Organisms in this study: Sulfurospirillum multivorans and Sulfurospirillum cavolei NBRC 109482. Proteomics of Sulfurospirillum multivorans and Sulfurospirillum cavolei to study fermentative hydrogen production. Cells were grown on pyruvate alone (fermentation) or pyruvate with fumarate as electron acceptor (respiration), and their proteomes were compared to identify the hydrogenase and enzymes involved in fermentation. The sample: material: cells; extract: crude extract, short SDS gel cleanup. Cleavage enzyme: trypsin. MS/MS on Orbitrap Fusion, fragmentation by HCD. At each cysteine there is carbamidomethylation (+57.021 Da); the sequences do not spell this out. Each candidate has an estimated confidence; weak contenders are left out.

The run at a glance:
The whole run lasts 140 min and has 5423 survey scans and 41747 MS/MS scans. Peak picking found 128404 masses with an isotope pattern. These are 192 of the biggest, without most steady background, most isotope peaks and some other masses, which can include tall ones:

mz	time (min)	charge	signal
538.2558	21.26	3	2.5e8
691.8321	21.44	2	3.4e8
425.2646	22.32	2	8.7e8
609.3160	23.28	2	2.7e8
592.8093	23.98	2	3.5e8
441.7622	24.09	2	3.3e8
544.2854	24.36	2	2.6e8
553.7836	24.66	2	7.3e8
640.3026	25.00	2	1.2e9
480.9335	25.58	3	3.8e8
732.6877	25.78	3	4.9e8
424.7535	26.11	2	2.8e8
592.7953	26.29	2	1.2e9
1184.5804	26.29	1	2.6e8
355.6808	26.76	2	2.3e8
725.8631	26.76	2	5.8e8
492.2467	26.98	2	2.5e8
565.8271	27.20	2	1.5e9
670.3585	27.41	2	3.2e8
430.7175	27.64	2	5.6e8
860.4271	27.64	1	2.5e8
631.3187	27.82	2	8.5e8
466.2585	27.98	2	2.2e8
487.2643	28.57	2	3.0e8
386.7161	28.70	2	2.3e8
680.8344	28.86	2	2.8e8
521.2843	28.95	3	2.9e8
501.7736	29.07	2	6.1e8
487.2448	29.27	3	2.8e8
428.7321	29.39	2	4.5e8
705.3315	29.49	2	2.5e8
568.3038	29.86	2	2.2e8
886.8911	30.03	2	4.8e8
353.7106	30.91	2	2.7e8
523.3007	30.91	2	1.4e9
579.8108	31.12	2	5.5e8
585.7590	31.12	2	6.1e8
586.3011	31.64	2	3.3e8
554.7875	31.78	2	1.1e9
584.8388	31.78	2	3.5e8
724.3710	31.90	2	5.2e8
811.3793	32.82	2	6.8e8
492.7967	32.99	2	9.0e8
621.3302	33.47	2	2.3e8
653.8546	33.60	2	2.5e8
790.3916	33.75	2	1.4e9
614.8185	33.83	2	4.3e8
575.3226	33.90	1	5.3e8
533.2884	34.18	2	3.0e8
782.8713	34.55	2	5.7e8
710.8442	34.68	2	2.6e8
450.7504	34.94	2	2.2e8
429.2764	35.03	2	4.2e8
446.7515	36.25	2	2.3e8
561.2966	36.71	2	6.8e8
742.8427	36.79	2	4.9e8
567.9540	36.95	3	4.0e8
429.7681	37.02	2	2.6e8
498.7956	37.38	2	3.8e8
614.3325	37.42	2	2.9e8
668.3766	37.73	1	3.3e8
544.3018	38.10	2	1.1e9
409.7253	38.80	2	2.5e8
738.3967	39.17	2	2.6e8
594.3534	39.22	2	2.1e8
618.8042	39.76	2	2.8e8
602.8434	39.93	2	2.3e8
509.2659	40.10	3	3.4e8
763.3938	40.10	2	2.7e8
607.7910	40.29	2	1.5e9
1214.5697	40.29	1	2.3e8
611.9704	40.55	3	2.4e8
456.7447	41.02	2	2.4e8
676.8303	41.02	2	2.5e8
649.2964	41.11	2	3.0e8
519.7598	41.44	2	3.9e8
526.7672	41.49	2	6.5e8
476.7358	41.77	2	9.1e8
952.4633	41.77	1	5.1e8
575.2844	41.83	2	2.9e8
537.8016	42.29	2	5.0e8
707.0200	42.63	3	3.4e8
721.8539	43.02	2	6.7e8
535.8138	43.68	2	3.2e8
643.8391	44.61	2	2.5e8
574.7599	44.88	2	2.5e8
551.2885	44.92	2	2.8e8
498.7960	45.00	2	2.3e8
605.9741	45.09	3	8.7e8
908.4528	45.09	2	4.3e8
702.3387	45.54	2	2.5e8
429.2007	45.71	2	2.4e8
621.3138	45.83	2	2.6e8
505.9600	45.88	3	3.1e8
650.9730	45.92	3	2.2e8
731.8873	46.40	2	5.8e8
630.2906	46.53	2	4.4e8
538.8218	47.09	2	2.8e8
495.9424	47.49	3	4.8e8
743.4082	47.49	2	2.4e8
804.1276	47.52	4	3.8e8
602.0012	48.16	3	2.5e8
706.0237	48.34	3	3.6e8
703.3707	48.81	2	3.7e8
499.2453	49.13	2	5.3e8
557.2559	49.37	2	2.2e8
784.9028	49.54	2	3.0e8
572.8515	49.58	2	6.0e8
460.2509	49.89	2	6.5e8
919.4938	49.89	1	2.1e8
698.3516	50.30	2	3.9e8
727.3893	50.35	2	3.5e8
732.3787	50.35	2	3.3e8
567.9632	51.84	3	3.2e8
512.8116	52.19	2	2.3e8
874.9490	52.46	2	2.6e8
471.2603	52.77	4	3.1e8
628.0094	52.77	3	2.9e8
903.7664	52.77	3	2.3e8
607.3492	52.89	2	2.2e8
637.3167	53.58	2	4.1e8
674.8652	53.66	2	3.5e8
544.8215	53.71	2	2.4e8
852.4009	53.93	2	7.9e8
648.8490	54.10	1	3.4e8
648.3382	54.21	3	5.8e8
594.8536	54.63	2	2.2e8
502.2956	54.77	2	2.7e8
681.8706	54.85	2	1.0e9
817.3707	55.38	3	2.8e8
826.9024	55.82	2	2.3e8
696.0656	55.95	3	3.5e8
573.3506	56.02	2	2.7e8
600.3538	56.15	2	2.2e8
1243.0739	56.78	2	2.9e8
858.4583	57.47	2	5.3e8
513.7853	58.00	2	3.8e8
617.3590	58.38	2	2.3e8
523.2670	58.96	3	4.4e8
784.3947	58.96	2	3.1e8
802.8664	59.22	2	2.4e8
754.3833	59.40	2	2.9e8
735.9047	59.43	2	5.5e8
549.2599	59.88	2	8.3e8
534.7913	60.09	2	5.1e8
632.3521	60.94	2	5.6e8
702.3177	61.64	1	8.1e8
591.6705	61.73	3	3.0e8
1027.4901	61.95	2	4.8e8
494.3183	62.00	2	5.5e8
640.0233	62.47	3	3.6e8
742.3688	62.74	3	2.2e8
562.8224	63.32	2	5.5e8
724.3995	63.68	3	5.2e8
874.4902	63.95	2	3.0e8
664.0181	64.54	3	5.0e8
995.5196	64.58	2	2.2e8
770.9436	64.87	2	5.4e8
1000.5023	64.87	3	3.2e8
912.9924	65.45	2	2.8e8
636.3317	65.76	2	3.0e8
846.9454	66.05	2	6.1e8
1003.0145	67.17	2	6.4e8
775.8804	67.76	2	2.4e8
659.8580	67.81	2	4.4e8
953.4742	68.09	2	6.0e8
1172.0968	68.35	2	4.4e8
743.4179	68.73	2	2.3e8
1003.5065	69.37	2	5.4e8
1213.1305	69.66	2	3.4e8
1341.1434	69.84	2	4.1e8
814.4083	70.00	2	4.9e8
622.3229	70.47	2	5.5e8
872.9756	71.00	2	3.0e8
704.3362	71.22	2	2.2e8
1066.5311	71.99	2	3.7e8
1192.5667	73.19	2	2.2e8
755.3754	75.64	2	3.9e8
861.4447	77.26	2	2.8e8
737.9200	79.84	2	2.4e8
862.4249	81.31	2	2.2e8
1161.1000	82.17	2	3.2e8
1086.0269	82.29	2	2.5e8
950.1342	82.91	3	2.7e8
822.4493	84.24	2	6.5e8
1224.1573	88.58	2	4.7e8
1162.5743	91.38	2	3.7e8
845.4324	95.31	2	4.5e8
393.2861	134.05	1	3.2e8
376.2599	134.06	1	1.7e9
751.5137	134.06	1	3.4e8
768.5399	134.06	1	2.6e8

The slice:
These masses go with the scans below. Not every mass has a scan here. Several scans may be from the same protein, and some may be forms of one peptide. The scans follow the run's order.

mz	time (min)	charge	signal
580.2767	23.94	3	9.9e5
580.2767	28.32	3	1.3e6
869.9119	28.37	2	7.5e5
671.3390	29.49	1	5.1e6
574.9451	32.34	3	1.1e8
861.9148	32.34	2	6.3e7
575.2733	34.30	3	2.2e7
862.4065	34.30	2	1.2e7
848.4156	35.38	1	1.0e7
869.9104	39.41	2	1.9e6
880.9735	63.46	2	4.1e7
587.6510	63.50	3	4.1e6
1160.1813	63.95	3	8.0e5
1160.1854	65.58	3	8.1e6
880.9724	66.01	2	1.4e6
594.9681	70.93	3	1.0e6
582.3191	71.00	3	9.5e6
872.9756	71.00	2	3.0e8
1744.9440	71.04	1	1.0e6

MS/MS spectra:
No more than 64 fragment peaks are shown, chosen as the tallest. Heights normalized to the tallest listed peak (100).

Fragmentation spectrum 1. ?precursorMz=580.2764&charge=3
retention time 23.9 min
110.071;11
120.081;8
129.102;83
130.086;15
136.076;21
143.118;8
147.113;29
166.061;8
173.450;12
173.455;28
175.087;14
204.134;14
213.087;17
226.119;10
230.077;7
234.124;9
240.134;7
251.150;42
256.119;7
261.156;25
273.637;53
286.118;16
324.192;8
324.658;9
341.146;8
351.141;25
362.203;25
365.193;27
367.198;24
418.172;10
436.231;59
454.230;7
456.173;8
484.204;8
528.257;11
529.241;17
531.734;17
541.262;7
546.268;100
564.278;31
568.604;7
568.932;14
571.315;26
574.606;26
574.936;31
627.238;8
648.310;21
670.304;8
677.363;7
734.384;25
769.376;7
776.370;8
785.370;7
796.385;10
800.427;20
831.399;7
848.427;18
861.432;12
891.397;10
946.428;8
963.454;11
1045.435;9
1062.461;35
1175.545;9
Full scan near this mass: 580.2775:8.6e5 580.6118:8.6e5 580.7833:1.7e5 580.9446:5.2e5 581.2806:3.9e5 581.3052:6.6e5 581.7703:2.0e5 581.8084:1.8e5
Best hit: LHNAPDQDNGIW[+15.9949]TNK
Reliability: 90%
From: DUF3373 domain-containing protein (SMUL_3260, A0AA86ARK4)
Explained peaks: 546.268 is y4-H2O | 129.102 is y1-H2O | 436.231 is b4 | 273.637 is y4-H2O²⁺ | 251.150 is b2 | 1062.461 is b10 | 574.936 is parent-NH3³⁺ iso1 | 564.278 is y4 | 147.113 is y1 | 365.193 is b3 | 574.606 is parent-NH3³⁺ | 362.203 is y3 | 734.384 is y6 | 261.156 is y2 | 648.310 is b6 | 848.427 is y7 | 531.734 is b10²⁺ | 213.087 is int PD | 130.086 is y1-NH3 | 110.071 is H immonium | 963.454 is y8 | 418.172 is int W[+15.9949]TN | 891.397 is b8 | 1175.545 is b11 | 324.658 is b6²⁺ | 1045.435 is b10-NH3 | 456.173 is int PDQD | 341.146 is int PDQ | 776.370 is b7 | 946.428 is y8-NH3 | 627.238 is int PDQDNG | 230.077 is int DN | 831.399 is y7-NH3 | 677.363 is y5

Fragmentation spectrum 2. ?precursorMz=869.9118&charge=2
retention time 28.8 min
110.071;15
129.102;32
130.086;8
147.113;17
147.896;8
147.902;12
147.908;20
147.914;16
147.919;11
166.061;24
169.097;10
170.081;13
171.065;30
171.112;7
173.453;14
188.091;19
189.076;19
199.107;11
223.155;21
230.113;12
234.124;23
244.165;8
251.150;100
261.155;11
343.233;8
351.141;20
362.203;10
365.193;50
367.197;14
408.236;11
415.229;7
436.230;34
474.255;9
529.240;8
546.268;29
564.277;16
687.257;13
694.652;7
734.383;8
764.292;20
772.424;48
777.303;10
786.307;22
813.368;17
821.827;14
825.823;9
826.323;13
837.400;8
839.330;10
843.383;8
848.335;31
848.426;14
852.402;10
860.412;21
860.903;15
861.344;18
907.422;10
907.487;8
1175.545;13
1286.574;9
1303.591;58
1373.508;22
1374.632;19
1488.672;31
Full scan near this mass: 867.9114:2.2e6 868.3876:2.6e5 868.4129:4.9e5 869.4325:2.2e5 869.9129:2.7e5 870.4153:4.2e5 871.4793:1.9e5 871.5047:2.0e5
The same neutral mass as scan 1, in a different charge state, but 5 min later. The peaks in common include that scan's b4, b11, y1, y2, y3, y4, y6 and y7.
Best hit: LHNAPDQDNGIW[+15.9949]TNK
Reliability: 90%
From: DUF3373 domain-containing protein (SMUL_3260, A0AA86ARK4)
Explained peaks: 251.150 is b2 | 1303.591 is y11 | 365.193 is b3 | 436.230 is b4 | 129.102 is y1-H2O | 1488.672 is y13 | 546.268 is y4-H2O | 223.155 is a2 | 1374.632 is y12 | 147.113 is y1 | 813.368 is y14²⁺ | 564.277 is y4 | 110.071 is H immonium | 860.903 is parent-H2O²⁺ | 848.426 is y7 | 1175.545 is b11 | 261.155 is y2 | 408.236 is a4 | 169.097 is int AP | 362.203 is y3 | 1286.574 is y11-NH3 | 734.383 is y6 | 130.086 is y1-NH3 | 171.112 is int GI

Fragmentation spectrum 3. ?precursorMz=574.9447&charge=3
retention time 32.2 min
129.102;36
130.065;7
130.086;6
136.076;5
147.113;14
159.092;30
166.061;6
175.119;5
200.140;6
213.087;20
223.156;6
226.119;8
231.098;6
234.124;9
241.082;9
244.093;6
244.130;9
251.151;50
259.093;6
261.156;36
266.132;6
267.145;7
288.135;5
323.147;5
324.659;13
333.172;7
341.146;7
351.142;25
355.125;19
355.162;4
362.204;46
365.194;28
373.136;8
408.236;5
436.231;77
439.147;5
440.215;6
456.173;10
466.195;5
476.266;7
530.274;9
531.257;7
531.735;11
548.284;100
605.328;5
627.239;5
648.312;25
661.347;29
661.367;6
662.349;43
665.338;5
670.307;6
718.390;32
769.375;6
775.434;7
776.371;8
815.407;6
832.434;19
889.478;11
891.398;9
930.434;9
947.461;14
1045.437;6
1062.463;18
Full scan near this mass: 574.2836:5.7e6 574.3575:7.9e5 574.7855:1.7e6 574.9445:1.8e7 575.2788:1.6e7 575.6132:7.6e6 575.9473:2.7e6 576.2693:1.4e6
Compared with scan 1, this peptide measures about 16.00 Da lighter. Recurring here: that scan's b6²⁺, b7, b8, b10, b10²⁺, y1, y2 and y3. Shifted by that mass: that scan's y4 to 548.284, y5 to 661.367, y6 to 718.390, y7 to 832.434, y8 to 947.461.
Best hit: LHNAPDQDNGIWTNK
Reliability: 99%
From: DUF3373 domain-containing protein (SMUL_3260, A0AA86ARK4)
Explained peaks: 548.284 is y4 | 436.231 is b4 | 251.151 is b2 | 362.204 is y3 | 261.156 is y2 | 129.102 is y1-H2O | 718.390 is y6 | 159.092 is W immonium | 365.194 is b3 | 648.312 is b6 | 213.087 is int PD | 832.434 is y7 | 1062.463 is b10 | 147.113 is y1 | 947.461 is y8 | 324.659 is b6²⁺ | 531.735 is b10²⁺ | 456.173 is int PDQD | 891.398 is b8 | 530.274 is y4-H2O | 930.434 is y8-NH3 | 244.130 is y2-NH3 | 776.371 is b7 | 341.146 is int PDQ | 267.145 is b5²⁺ | 531.257 is y4-NH3 | 244.093 is int DQ | 815.407 is y7-NH3 | 1045.437 is b10-NH3 | 130.086 is y1-NH3 | 266.132 is y4-NH3²⁺ | 223.156 is a2 | 661.367 is y5 | 627.239 is int PDQDNG | 408.236 is a4 | 288.135 is int WT | 323.147 is int HNA

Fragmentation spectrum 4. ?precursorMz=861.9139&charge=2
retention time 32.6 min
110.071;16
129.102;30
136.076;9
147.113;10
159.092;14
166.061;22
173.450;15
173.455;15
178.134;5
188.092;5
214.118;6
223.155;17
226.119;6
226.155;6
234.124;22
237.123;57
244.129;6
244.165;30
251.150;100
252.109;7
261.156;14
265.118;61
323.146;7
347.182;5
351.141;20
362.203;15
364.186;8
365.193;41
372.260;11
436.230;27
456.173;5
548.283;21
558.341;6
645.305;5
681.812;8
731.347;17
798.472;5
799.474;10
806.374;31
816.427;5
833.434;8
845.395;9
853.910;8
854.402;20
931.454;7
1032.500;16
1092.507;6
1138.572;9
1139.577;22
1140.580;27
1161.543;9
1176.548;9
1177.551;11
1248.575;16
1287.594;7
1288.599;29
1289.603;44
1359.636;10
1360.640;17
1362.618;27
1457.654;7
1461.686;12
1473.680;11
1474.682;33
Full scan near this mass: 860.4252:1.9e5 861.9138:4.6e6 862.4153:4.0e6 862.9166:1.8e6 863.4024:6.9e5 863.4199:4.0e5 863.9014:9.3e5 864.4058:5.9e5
Same neutral mass as scan 3, in a different charge state and at about the same time. Recurring here: that scan's b2, b3, b4, y1, y2, y3 and y4.
Best hit: LHNAPDQDNGIWTNK
Reliability: 99%
From: DUF3373 domain-containing protein (SMUL_3260, A0AA86ARK4)
Explained peaks: 251.150 is b2 | 365.193 is b3 | 129.102 is y1-H2O | 436.230 is b4 | 548.283 is y4 | 223.155 is a2 | 110.071 is H immonium | 362.203 is y3 | 261.156 is y2 | 159.092 is W immonium | 147.113 is y1 | 1287.594 is y11 | 323.146 is int HNA | 244.129 is y2-NH3 | 456.173 is int PDQD | 347.182 is b3-H2O

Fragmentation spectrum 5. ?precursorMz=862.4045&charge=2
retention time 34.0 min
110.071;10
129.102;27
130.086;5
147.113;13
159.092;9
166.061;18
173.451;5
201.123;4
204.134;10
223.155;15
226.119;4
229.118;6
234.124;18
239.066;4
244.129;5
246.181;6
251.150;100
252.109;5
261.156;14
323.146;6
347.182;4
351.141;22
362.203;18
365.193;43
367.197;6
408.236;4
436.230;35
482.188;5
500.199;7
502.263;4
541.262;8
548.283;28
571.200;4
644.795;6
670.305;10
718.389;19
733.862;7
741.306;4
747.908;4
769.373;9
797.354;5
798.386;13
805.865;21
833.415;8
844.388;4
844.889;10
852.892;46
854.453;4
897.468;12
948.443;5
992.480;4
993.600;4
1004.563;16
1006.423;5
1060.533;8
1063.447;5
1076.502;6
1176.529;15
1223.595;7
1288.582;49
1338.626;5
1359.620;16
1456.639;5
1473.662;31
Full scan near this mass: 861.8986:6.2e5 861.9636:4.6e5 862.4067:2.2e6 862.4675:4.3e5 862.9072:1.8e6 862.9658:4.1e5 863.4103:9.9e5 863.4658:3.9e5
Against scan 4, the neutral mass is about 0.98 Da heavier. Recurring here: scan 4's b2, b3, b4, y1, y2, y3 and y4. Moved by the same mass: that scan's y11 to 1288.582.
Best hit: LHNAPDQDN[+0.9840]GIWTNK
Reliability: 99%
From: DUF3373 domain-containing protein (SMUL_3260, A0AA86ARK4)
Explained peaks: 251.150 is b2 | 1288.582 is y11 | 365.193 is b3 | 436.230 is b4 | 1473.662 is y13 | 548.283 is y4 | 129.102 is y1-H2O | 805.865 is y14²⁺ | 718.389 is y6 | 362.203 is y3 | 1359.620 is y12 | 223.155 is a2 | 1176.529 is b11 | 261.156 is y2 | 147.113 is y1 | 110.071 is H immonium | 159.092 is W immonium | 833.415 is y7 | 644.795 is y11²⁺ | 1076.502 is y9 | 323.146 is int HNA | 948.443 is y8 | 1063.447 is b10 | 244.129 is y2-NH3 | 130.086 is y1-NH3 | 252.109 is int HN | 1006.423 is b9 | 797.354 is y14-NH3²⁺ | 1456.639 is y13-NH3 | 347.182 is b3-H2O | 408.236 is a4 | 571.200 is int PDQDN[+0.9840]

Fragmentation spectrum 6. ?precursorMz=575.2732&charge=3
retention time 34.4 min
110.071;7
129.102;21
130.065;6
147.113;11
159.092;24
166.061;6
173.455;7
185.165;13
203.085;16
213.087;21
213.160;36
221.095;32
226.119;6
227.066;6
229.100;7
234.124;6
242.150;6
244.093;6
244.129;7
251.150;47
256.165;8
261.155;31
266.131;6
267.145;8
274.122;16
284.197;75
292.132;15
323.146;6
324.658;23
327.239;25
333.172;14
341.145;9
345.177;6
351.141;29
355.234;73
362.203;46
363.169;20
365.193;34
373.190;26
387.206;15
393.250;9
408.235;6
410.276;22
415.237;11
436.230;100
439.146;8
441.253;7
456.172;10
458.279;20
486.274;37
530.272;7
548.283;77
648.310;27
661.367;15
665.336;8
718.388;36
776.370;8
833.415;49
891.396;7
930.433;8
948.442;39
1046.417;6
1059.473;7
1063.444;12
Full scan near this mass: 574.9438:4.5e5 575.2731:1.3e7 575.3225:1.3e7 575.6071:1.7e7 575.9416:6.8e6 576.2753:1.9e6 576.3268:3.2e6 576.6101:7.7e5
The same neutral mass as scan 5, in a different charge state and at about the same time. Recurring here: scan 5's b10, y1, y2, y3, y4, y6, y7 and y8.
Best hit: LHNAPDQDN[+0.9840]GIWTNK
Reliability: 99%
From: DUF3373 domain-containing protein (SMUL_3260, A0AA86ARK4)
Explained peaks: 436.230 is b4 | 548.283 is y4 | 833.415 is y7 | 251.150 is b2 | 362.203 is y3 | 948.442 is y8 | 718.388 is y6 | 365.193 is b3 | 261.155 is y2 | 648.310 is b6 | 159.092 is W immonium | 324.658 is b6²⁺ | 213.087 is int PD | 129.102 is y1-H2O | 661.367 is y5 | 1063.444 is b10 | 147.113 is y1 | 456.172 is int PDQD | 341.145 is int PDQ | 267.145 is b5²⁺ | 776.370 is b7 | 930.433 is y8-H2O | 530.272 is y4-H2O | 244.129 is y2-NH3 | 1059.473 is y9-NH3 | 891.396 is b8 | 110.071 is H immonium | 244.093 is int DQ | 323.146 is int HNA | 408.235 is a4 | 1046.417 is b10-NH3 | 345.177 is y3-NH3 | 266.131 is y4-NH3²⁺

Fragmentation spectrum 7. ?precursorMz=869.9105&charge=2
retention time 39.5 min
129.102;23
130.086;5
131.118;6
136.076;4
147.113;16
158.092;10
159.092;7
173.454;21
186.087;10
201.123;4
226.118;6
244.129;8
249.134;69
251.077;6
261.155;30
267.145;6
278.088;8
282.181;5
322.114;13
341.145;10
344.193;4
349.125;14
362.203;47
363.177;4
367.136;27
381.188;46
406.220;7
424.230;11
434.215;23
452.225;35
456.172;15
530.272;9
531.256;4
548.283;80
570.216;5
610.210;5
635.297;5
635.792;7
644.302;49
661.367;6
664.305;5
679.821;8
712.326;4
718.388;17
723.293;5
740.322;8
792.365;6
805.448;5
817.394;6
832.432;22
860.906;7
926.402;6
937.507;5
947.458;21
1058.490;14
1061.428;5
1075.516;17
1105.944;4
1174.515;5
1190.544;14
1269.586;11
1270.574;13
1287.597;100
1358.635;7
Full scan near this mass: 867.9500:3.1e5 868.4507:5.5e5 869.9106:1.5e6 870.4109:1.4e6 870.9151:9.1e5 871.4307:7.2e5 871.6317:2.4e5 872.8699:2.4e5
The same neutral mass as scan 1, at another charge, but 16 min later. A modification may sit on another residue here, which would move the fragments between the two sites. The peaks in common include that scan's y1, y2 and y3.
Best hit: LH[+15.9949]NAPDQDNGIWTNK
Reliability: 75%
From: DUF3373 domain-containing protein (SMUL_3260, A0AA86ARK4), if the peptide is right
Explained peaks: 1287.597 is y11 | 548.283 is y4 | 249.134 is b2-H2O | 644.302 is y11²⁺ | 362.203 is y3 | 381.188 is b3 | 452.225 is b4 | 261.155 is y2 | 434.215 is b4-H2O | 129.102 is y1-H2O | 832.432 is y7 | 947.458 is y8 | 718.388 is y6 | 1075.516 is y9 | 147.113 is y1 | 456.172 is int PDQD | 1190.544 is y10 | 1058.490 is y9-NH3 | 1270.574 is y11-NH3 | 1269.586 is y11-H2O | 424.230 is a4 | 158.092 is int NA-CO | 341.145 is int PDQ | 186.087 is int NA | 530.272 is y4-H2O | 244.129 is y2-NH3 | 679.821 is y12²⁺ | 1358.635 is y12 | 159.092 is W immonium | 860.906 is parent-H2O²⁺ | 635.792 is y11-NH3²⁺ | 661.367 is y5 | 792.365 is b7 | 267.145 is b2 | 130.086 is y1-NH3 | 570.216 is int PDQDN | 1061.428 is b10-NH3 | 1174.515 is b11-NH3 | 635.297 is y11-H2O²⁺ | 664.305 is b6 | 531.256 is y4-NH3 | 344.193 is y3-H2O | 363.177 is b3-H2O

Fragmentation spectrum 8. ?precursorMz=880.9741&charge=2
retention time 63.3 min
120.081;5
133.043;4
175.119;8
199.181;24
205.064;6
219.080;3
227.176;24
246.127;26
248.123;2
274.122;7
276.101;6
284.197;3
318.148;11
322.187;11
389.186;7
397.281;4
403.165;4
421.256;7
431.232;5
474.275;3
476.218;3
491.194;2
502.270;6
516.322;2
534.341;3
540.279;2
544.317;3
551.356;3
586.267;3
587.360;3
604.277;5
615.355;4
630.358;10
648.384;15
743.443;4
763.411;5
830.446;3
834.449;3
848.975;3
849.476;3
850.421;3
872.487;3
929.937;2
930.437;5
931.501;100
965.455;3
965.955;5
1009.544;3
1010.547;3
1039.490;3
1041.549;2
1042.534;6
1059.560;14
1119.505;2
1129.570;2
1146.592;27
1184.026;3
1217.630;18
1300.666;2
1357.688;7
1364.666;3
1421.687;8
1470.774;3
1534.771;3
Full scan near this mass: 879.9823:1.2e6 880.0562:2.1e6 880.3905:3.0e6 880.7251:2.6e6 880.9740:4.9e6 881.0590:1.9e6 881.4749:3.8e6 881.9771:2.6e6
Best hit: LILGM[+15.9949]ASQPADNLVFR
Reliability: 99%
From: DUF3373 domain-containing protein (SMUL_3260, A0AA86ARK4)
Explained peaks: 931.501 is y8 | 1146.592 is y10 | 199.181 is a2 | 227.176 is b2 | 1217.630 is y11 | 648.384 is y5 | 1059.560 is y9 | 318.148 is int LGM[+15.9949] | 322.187 is y2 | 175.119 is y1 | 1421.687 is y13 | 1357.688 is y13-CH4SO | 389.186 is int LGM[+15.9949]A | 421.256 is y3 | 205.064 is int GM[+15.9949] | 276.101 is int GM[+15.9949]A | 1042.534 is y9-NH3 | 431.232 is int ILGM[+15.9949] | 120.081 is F immonium | 763.411 is y6 | 615.355 is b6 | 397.281 is b4 | 834.449 is y7 | 551.356 is b6-CH4SO | 1534.771 is y14 | 849.476 is parent-CH4SO²⁺ iso1 | 830.446 is b8 | 544.317 is b5 | 284.197 is int ILG | 534.341 is y4 | 219.080 is int M[+15.9949]A | 848.975 is parent-CH4SO²⁺ | 1364.666 is y12 | 474.275 is int NLVF | 587.360 is a6 | 1470.774 is y14-CH4SO | 1300.666 is y12-CH4SO | 516.322 is a5 | 1041.549 is y9-H2O | 1129.570 is y10-NH3

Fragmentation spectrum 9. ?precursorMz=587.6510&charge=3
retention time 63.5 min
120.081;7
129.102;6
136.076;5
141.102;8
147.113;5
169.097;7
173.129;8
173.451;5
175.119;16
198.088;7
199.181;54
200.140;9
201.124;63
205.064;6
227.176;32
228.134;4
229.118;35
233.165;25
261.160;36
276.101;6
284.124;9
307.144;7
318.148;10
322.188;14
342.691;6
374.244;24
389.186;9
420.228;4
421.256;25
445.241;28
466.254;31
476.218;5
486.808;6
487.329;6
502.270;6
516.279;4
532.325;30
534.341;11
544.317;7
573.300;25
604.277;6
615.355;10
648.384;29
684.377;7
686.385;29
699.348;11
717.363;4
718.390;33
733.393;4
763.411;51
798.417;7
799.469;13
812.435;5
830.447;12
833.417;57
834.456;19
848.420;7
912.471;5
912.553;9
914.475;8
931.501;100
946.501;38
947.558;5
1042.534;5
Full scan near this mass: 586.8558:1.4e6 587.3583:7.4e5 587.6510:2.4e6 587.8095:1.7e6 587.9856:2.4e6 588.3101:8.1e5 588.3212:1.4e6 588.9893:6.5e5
Same neutral mass as scan 8, in a different charge state and at about the same time. Recurring here: that scan's y1, y2, y3, y4, y5, y6, y7 and y8.
Best hit: LILGM[+15.9949]ASQPADNLVFR
Reliability: 99%
From: DUF3373 domain-containing protein (SMUL_3260, A0AA86ARK4)
Explained peaks: 931.501 is y8 | 199.181 is a2 | 763.411 is y6 | 227.176 is b2 | 466.254 is y8²⁺ | 648.384 is y5 | 421.256 is y3 | 834.456 is y7 | 175.119 is y1 | 322.188 is y2 | 830.447 is b8 | 534.341 is y4 | 318.148 is int LGM[+15.9949] | 615.355 is b6 | 284.124 is int PAD | 389.186 is int LGM[+15.9949]A | 200.140 is int NL-CO | 141.102 is int PA-CO | 914.475 is y8-NH3 | 169.097 is int PA | 684.377 is b7-H2O | 544.317 is b5 | 120.081 is F immonium | 205.064 is int GM[+15.9949] | 276.101 is int GM[+15.9949]A | 812.435 is b8-H2O | 1042.534 is y9-NH3 | 228.134 is int NL
Likely co-fragmented peptide: DIIDGEPFIR [z=2] - 229.118 is b2 | 532.325 is y4 | 718.390 is y6 | 833.417 is y7 | 946.501 is y8

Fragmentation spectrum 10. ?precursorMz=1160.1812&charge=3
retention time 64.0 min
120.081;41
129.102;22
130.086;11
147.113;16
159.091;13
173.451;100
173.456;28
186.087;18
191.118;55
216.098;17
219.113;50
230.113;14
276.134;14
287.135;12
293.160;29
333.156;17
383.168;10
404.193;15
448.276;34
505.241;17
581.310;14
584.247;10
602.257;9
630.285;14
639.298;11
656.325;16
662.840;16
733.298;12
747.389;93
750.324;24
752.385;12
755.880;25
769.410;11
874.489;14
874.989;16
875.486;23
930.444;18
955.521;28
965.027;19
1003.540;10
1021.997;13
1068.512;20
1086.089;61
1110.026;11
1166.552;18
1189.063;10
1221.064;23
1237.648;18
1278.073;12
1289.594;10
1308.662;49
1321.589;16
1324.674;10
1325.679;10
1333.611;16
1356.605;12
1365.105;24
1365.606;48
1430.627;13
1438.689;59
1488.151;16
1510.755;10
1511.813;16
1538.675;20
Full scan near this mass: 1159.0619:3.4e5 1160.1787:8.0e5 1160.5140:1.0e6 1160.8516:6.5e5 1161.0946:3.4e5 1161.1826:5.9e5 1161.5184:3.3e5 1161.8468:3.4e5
Best hit: AFGQTNMSSN[+0.9840]GTM[+15.9949]FQSFDWYGTQKPSDSTIK
Reliability: 60%
Alternatives: AFGQTNMSSNGTM[+15.9949]FQ[+0.9840]SFDWYGTQKPSDSTIK - 35%
The doubt is over which residue is modified.
From: DUF3373 domain-containing protein (SMUL_3260, A0AA86ARK4)
Explained peaks for the first candidate: 747.389 is y7 | 191.118 is a2 | 219.113 is b2 | 1365.606 is y24²⁺ iso1 | 120.081 is F immonium | 448.276 is y4 | 755.880 is y13²⁺ | 750.324 is b7 | 1365.105 is y24²⁺ | 875.486 is y8 | 129.102 is y1-H2O | 186.087 is int GQ | 930.444 is y16²⁺ | 216.098 is int TN | 505.241 is b5 | 333.156 is int FGQ | 662.840 is y12²⁺ | 147.113 is y1 | 1321.589 is y23²⁺ | 404.193 is b4 | 581.310 is y11²⁺ | 230.113 is int QT | 276.134 is b3 | 1430.627 is y25²⁺ | 159.091 is W immonium | 733.298 is b7-NH3 | 287.135 is int GQT | 1278.073 is y22²⁺ | 130.086 is y1-NH3 | 1325.679 is y12 iso1 | 1324.674 is y12 | 1003.540 is y9 | 1289.594 is y23-CH4SO²⁺ | 1510.755 is y13 | 602.257 is b6-NH3

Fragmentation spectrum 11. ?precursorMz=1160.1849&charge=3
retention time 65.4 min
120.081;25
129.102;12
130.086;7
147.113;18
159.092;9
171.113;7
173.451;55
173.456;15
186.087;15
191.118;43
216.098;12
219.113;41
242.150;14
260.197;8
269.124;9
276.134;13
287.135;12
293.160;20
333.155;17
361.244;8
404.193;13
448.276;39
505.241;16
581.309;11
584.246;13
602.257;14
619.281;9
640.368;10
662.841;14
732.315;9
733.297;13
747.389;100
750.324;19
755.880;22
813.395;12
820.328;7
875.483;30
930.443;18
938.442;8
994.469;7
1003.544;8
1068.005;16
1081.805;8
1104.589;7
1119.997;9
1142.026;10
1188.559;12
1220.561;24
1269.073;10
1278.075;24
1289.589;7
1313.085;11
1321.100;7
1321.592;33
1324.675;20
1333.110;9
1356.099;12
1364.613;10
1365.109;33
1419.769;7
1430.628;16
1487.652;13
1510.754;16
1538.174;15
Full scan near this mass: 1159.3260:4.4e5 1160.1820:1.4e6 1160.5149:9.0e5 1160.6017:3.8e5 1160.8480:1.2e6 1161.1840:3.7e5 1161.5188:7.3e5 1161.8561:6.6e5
Best hit: AFGQTNMSSN[+0.9840]GTM[+15.9949]FQSFDWYGTQKPSDSTIK
Reliability: 90%
From: DUF3373 domain-containing protein (SMUL_3260, A0AA86ARK4)
Explained peaks: 747.389 is y7 | 191.118 is a2 | 219.113 is b2 | 448.276 is y4 | 1321.592 is y23²⁺ | 1365.109 is y24²⁺ | 875.483 is y8 | 120.081 is F immonium | 1220.561 is y21²⁺ | 1278.075 is y22²⁺ | 755.880 is y13²⁺ | 1324.675 is y12 | 750.324 is b7 | 147.113 is y1 | 930.443 is y16²⁺ | 333.155 is int FGQ | 1068.005 is y18²⁺ | 1430.628 is y25²⁺ | 505.241 is b5 | 1510.754 is y13 | 186.087 is int GQ | 1538.174 is y27²⁺ | 662.841 is y12²⁺ | 602.257 is b6-NH3 | 276.134 is b3 | 1487.652 is y26²⁺ | 733.297 is b7-NH3 | 404.193 is b4 | 129.102 is y1-H2O | 287.135 is int GQT | 813.395 is y14²⁺ | 1356.099 is y24-H2O²⁺ | 1188.559 is y21-CH4SO²⁺ | 216.098 is int TN | 581.309 is y11²⁺ | 1313.085 is y23-NH3²⁺ | 1269.073 is y22-H2O²⁺ | 159.092 is W immonium | 619.281 is b6 | 732.315 is b7-H2O | 1333.110 is y24-CH4SO²⁺ | 269.124 is int GQT-H2O | 260.197 is y2 | 1003.544 is y9 | 361.244 is y3 | 994.469 is y17²⁺ | 130.086 is y1-NH3 | 820.328 is b8-NH3 | 1289.589 is y23-CH4SO²⁺ | 1104.589 is y10

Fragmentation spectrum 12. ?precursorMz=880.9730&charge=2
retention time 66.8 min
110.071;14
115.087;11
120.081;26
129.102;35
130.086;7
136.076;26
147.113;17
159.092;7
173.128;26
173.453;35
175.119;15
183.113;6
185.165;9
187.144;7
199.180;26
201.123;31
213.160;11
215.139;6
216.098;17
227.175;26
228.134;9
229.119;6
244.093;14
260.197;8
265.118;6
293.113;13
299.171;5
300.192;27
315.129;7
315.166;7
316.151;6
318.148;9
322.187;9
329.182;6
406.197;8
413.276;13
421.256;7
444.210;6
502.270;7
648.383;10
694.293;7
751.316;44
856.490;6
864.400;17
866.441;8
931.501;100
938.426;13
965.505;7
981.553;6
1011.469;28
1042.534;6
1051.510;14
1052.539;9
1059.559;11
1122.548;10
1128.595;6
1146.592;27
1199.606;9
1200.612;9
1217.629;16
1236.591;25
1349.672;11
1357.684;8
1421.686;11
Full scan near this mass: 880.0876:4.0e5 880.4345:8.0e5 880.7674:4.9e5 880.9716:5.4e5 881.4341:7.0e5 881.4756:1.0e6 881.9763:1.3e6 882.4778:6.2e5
The same neutral mass as scan 9, in a different charge state, but 3 min later. Shared peaks include that scan's b2, y1, y2, y3, y5 and y8.
Best hit: LILGM[+15.9949]ASQPADNLVFR
Reliability: 99%
From: DUF3373 domain-containing protein (SMUL_3260, A0AA86ARK4)
Explained peaks: 931.501 is y8 | 1146.592 is y10 | 199.180 is a2 | 120.081 is F immonium | 227.175 is b2 | 1217.629 is y11 | 175.119 is y1 | 1421.686 is y13 | 1059.559 is y9 | 648.383 is y5 | 1200.612 is y11-NH3 | 318.148 is int LGM[+15.9949] | 322.187 is y2 | 1357.684 is y13-CH4SO | 421.256 is y3 | 1042.534 is y9-NH3

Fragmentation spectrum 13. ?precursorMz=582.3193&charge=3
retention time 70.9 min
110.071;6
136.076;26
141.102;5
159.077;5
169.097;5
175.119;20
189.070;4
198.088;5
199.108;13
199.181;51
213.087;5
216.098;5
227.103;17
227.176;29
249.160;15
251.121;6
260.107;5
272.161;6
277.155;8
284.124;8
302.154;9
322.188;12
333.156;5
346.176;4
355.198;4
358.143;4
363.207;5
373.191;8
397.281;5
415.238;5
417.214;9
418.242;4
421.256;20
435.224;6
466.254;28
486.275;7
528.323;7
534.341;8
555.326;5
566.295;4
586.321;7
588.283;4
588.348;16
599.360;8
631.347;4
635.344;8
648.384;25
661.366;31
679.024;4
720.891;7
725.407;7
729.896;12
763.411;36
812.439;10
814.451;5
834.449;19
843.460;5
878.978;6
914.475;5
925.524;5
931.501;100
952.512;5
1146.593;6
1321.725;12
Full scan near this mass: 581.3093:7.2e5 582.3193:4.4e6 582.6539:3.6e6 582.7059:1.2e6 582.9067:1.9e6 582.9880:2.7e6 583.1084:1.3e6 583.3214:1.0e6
Compared with scan 9, the neutral mass is about 16.00 Da lighter. The peaks in common include scan 9's y2, y3, y4, y5, y6, y7, y8 and y8²⁺. Shifted by that mass: that scan's b5 to 528.323, b6 to 599.360, b8 to 814.451.
Best hit: LILGMASQPADNLVFR
Reliability: 99%
From: DUF3373 domain-containing protein (SMUL_3260, A0AA86ARK4)
Explained peaks: 931.501 is y8 | 199.181 is a2 | 763.411 is y6 | 227.176 is b2 | 466.254 is y8²⁺ | 648.384 is y5 | 421.256 is y3 | 175.119 is y1 | 834.449 is y7 | 322.188 is y2 | 302.154 is int LGM | 534.341 is y4 | 599.360 is b6 | 284.124 is int PAD | 373.191 is int LGMA | 528.323 is b5 | 1146.593 is y10 | 141.102 is int PA-CO | 216.098 is int SQ | 415.238 is int ILGM | 914.475 is y8-NH3 | 397.281 is b4 | 169.097 is int PA | 159.077 is int AS | 814.451 is b8 | 260.107 is int GMA | 198.088 is int SQ-H2O | 189.070 is int GM

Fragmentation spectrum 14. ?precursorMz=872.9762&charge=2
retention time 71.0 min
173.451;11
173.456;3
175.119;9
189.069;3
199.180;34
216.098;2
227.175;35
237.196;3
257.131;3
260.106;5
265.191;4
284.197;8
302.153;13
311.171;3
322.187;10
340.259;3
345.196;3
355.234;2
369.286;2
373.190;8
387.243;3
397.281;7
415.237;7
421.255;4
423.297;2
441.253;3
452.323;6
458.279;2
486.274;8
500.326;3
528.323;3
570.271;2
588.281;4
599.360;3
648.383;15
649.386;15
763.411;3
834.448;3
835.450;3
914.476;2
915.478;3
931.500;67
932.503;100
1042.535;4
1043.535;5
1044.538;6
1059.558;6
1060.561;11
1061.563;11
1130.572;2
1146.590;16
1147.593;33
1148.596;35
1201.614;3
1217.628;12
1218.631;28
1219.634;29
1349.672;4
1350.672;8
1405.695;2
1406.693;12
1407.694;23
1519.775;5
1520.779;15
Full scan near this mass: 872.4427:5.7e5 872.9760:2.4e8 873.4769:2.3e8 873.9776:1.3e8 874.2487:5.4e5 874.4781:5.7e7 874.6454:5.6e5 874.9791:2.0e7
Same neutral mass as scan 13, in a different charge state and at about the same time. The peaks in common include scan 13's y1, y2, y3, y5, y6, y7, y8 and y10.
Best hit: LILGMASQPADNLVFR
Reliability: 99%
From: DUF3373 domain-containing protein (SMUL_3260, A0AA86ARK4)
Explained peaks: 931.500 is y8 | 227.175 is b2 | 199.180 is a2 | 1146.590 is y10 | 648.383 is y5 | 302.153 is int LGM | 1217.628 is y11 | 322.187 is y2 | 175.119 is y1 | 284.197 is int ILG | 373.190 is int LGMA | 415.237 is int ILGM | 397.281 is b4 | 1044.538 is y9-NH3 iso2 | 1059.558 is y9 | 1043.535 is y9-NH3 iso1 | 260.106 is int GMA | 1042.535 is y9-NH3 | 421.255 is y3 | 528.323 is b5 | 340.259 is b3 | 599.360 is b6 | 763.411 is y6 | 834.448 is y7 | 500.326 is a5 | 1405.695 is y13 | 369.286 is a4 | 914.476 is y8-NH3

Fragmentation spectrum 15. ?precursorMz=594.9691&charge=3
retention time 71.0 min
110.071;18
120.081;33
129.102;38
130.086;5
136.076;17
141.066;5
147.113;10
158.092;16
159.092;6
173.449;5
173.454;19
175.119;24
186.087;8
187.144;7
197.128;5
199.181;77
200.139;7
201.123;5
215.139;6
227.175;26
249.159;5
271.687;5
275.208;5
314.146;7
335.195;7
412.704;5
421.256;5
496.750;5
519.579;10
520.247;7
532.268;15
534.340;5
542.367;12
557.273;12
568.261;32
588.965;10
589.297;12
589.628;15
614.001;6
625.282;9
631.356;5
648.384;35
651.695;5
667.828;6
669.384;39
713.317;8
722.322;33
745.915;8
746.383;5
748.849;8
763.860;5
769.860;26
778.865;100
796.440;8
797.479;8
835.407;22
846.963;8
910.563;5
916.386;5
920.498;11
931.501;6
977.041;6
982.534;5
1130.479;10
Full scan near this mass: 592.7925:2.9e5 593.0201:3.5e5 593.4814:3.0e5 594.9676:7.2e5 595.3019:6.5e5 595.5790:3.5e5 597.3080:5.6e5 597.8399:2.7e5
Compared with scan 14, this peptide measures about 37.95 Da heavier. The peaks in common include scan 14's b2, y1, y3 and y5.
Best hit: LILGMASQPADNLVFR + a calcium ion in place of two protons (+37.947 Da) (site open)
Reliability: 90%
From: DUF3373 domain-containing protein (SMUL_3260, A0AA86ARK4)
Explained peaks: 778.865 is y14²⁺ | 199.181 is a2 | 648.384 is y5 | 120.081 is F immonium | 722.322 is y13²⁺ | 769.860 is y14-H2O²⁺ | 227.175 is b2 | 175.119 is y1 | 835.407 is y15²⁺ | 158.092 is y1-NH3 | 589.628 is parent-NH3³⁺ iso1 | 589.297 is parent-NH3³⁺ | 557.273 is y15³⁺ | 519.579 is y14³⁺ | 588.965 is parent-H2O³⁺ | 796.440 is b8-H2O | 713.317 is y13-H2O²⁺ | 631.356 is y5-NH3 | 534.340 is y4 | 982.534 is b10 | 421.256 is y3

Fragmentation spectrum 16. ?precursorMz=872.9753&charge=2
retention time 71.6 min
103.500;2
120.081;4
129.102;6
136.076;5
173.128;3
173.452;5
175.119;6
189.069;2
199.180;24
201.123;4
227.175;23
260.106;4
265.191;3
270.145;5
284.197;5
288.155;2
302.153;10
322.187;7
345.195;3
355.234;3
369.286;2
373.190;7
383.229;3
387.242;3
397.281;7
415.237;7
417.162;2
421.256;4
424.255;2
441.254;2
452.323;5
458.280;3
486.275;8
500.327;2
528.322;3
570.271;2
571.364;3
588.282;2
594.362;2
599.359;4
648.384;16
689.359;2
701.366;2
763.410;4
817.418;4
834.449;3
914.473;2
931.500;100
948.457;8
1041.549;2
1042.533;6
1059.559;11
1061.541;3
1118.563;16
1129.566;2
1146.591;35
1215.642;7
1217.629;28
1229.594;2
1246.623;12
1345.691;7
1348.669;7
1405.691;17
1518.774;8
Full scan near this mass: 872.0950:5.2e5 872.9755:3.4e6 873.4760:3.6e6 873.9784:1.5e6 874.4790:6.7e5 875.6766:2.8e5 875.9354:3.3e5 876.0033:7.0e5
The same neutral mass as scan 13, at another charge. Recurring here: that scan's y1, y2, y3, y5, y6, y7, y8 and y10.
Best hit: LILGMASQPADNLVFR
Reliability: 99%
From: DUF3373 domain-containing protein (SMUL_3260, A0AA86ARK4)
Explained peaks: 931.500 is y8 | 1146.591 is y10 | 1217.629 is y11 | 199.180 is a2 | 227.175 is b2 | 1405.691 is y13 | 648.384 is y5 | 1059.559 is y9 | 302.153 is int LGM | 1518.774 is y14 | 415.237 is int ILGM | 373.190 is int LGMA | 1348.669 is y12 | 397.281 is b4 | 322.187 is y2 | 175.119 is y1 | 1042.533 is y9-NH3 | 284.197 is int ILG | 817.418 is y7-NH3 | 599.359 is b6 | 421.256 is y3 | 260.106 is int GMA | 120.081 is F immonium | 763.410 is y6 | 528.322 is b5 | 834.449 is y7 | 571.364 is a6 | 914.473 is y8-NH3 | 1041.549 is y9-H2O | 500.327 is a5 | 189.069 is int GM | 1129.566 is y10-NH3 | 369.286 is a4

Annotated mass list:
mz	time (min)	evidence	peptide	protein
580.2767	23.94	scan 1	LHNAPDQDNGIW[+15.9949]TNK	DUF3373 domain-containing protein (A0AA86ARK4)
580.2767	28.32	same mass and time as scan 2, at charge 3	LHNAPDQDNGIW[+15.9949]TNK	DUF3373 domain-containing protein (A0AA86ARK4)
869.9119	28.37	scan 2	LHNAPDQDNGIW[+15.9949]TNK	DUF3373 domain-containing protein (A0AA86ARK4)
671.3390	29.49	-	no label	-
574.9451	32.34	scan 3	LHNAPDQDNGIWTNK	DUF3373 domain-containing protein (A0AA86ARK4)
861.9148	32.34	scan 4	LHNAPDQDNGIWTNK	DUF3373 domain-containing protein (A0AA86ARK4)
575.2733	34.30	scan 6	LHNAPDQDN[+0.9840]GIWTNK	DUF3373 domain-containing protein (A0AA86ARK4)
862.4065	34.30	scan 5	LHNAPDQDN[+0.9840]GIWTNK	DUF3373 domain-containing protein (A0AA86ARK4)
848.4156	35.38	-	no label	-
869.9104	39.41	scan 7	LH[+15.9949]NAPDQDNGIWTNK (uncertain)	DUF3373 domain-containing protein (A0AA86ARK4), if the peptide is right
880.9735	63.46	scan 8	LILGM[+15.9949]ASQPADNLVFR	DUF3373 domain-containing protein (A0AA86ARK4)
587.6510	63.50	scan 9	LILGM[+15.9949]ASQPADNLVFR	DUF3373 domain-containing protein (A0AA86ARK4)
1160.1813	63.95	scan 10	AFGQTNMSSN[+0.9840]GTM[+15.9949]FQSFDWYGTQKPSDSTIK (site uncertain)	DUF3373 domain-containing protein (A0AA86ARK4)
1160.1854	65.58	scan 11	AFGQTNMSSN[+0.9840]GTM[+15.9949]FQSFDWYGTQKPSDSTIK	DUF3373 domain-containing protein (A0AA86ARK4)
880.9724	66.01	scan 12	LILGM[+15.9949]ASQPADNLVFR	DUF3373 domain-containing protein (A0AA86ARK4)
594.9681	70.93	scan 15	LILGMASQPADNLVFR with a calcium ion in place of two protons (+37.947 Da); the site is not settled	DUF3373 domain-containing protein (A0AA86ARK4)
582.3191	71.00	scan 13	LILGMASQPADNLVFR	DUF3373 domain-containing protein (A0AA86ARK4)
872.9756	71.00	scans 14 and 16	LILGMASQPADNLVFR	DUF3373 domain-containing protein (A0AA86ARK4)
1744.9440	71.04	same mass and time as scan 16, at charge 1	LILGMASQPADNLVFR	DUF3373 domain-containing protein (A0AA86ARK4)

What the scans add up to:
- Scans 1, 2, 3, 4, 5, 6, 8, 9, 10, 11, 12, 13, 14, 15 and 16: 3 peptides of DUF3373 domain-containing protein (SMUL_3260, A0AA86ARK4). These scans cover residues 83-113 and 121-151 of its 493 residues. Scan 7 may belong here too.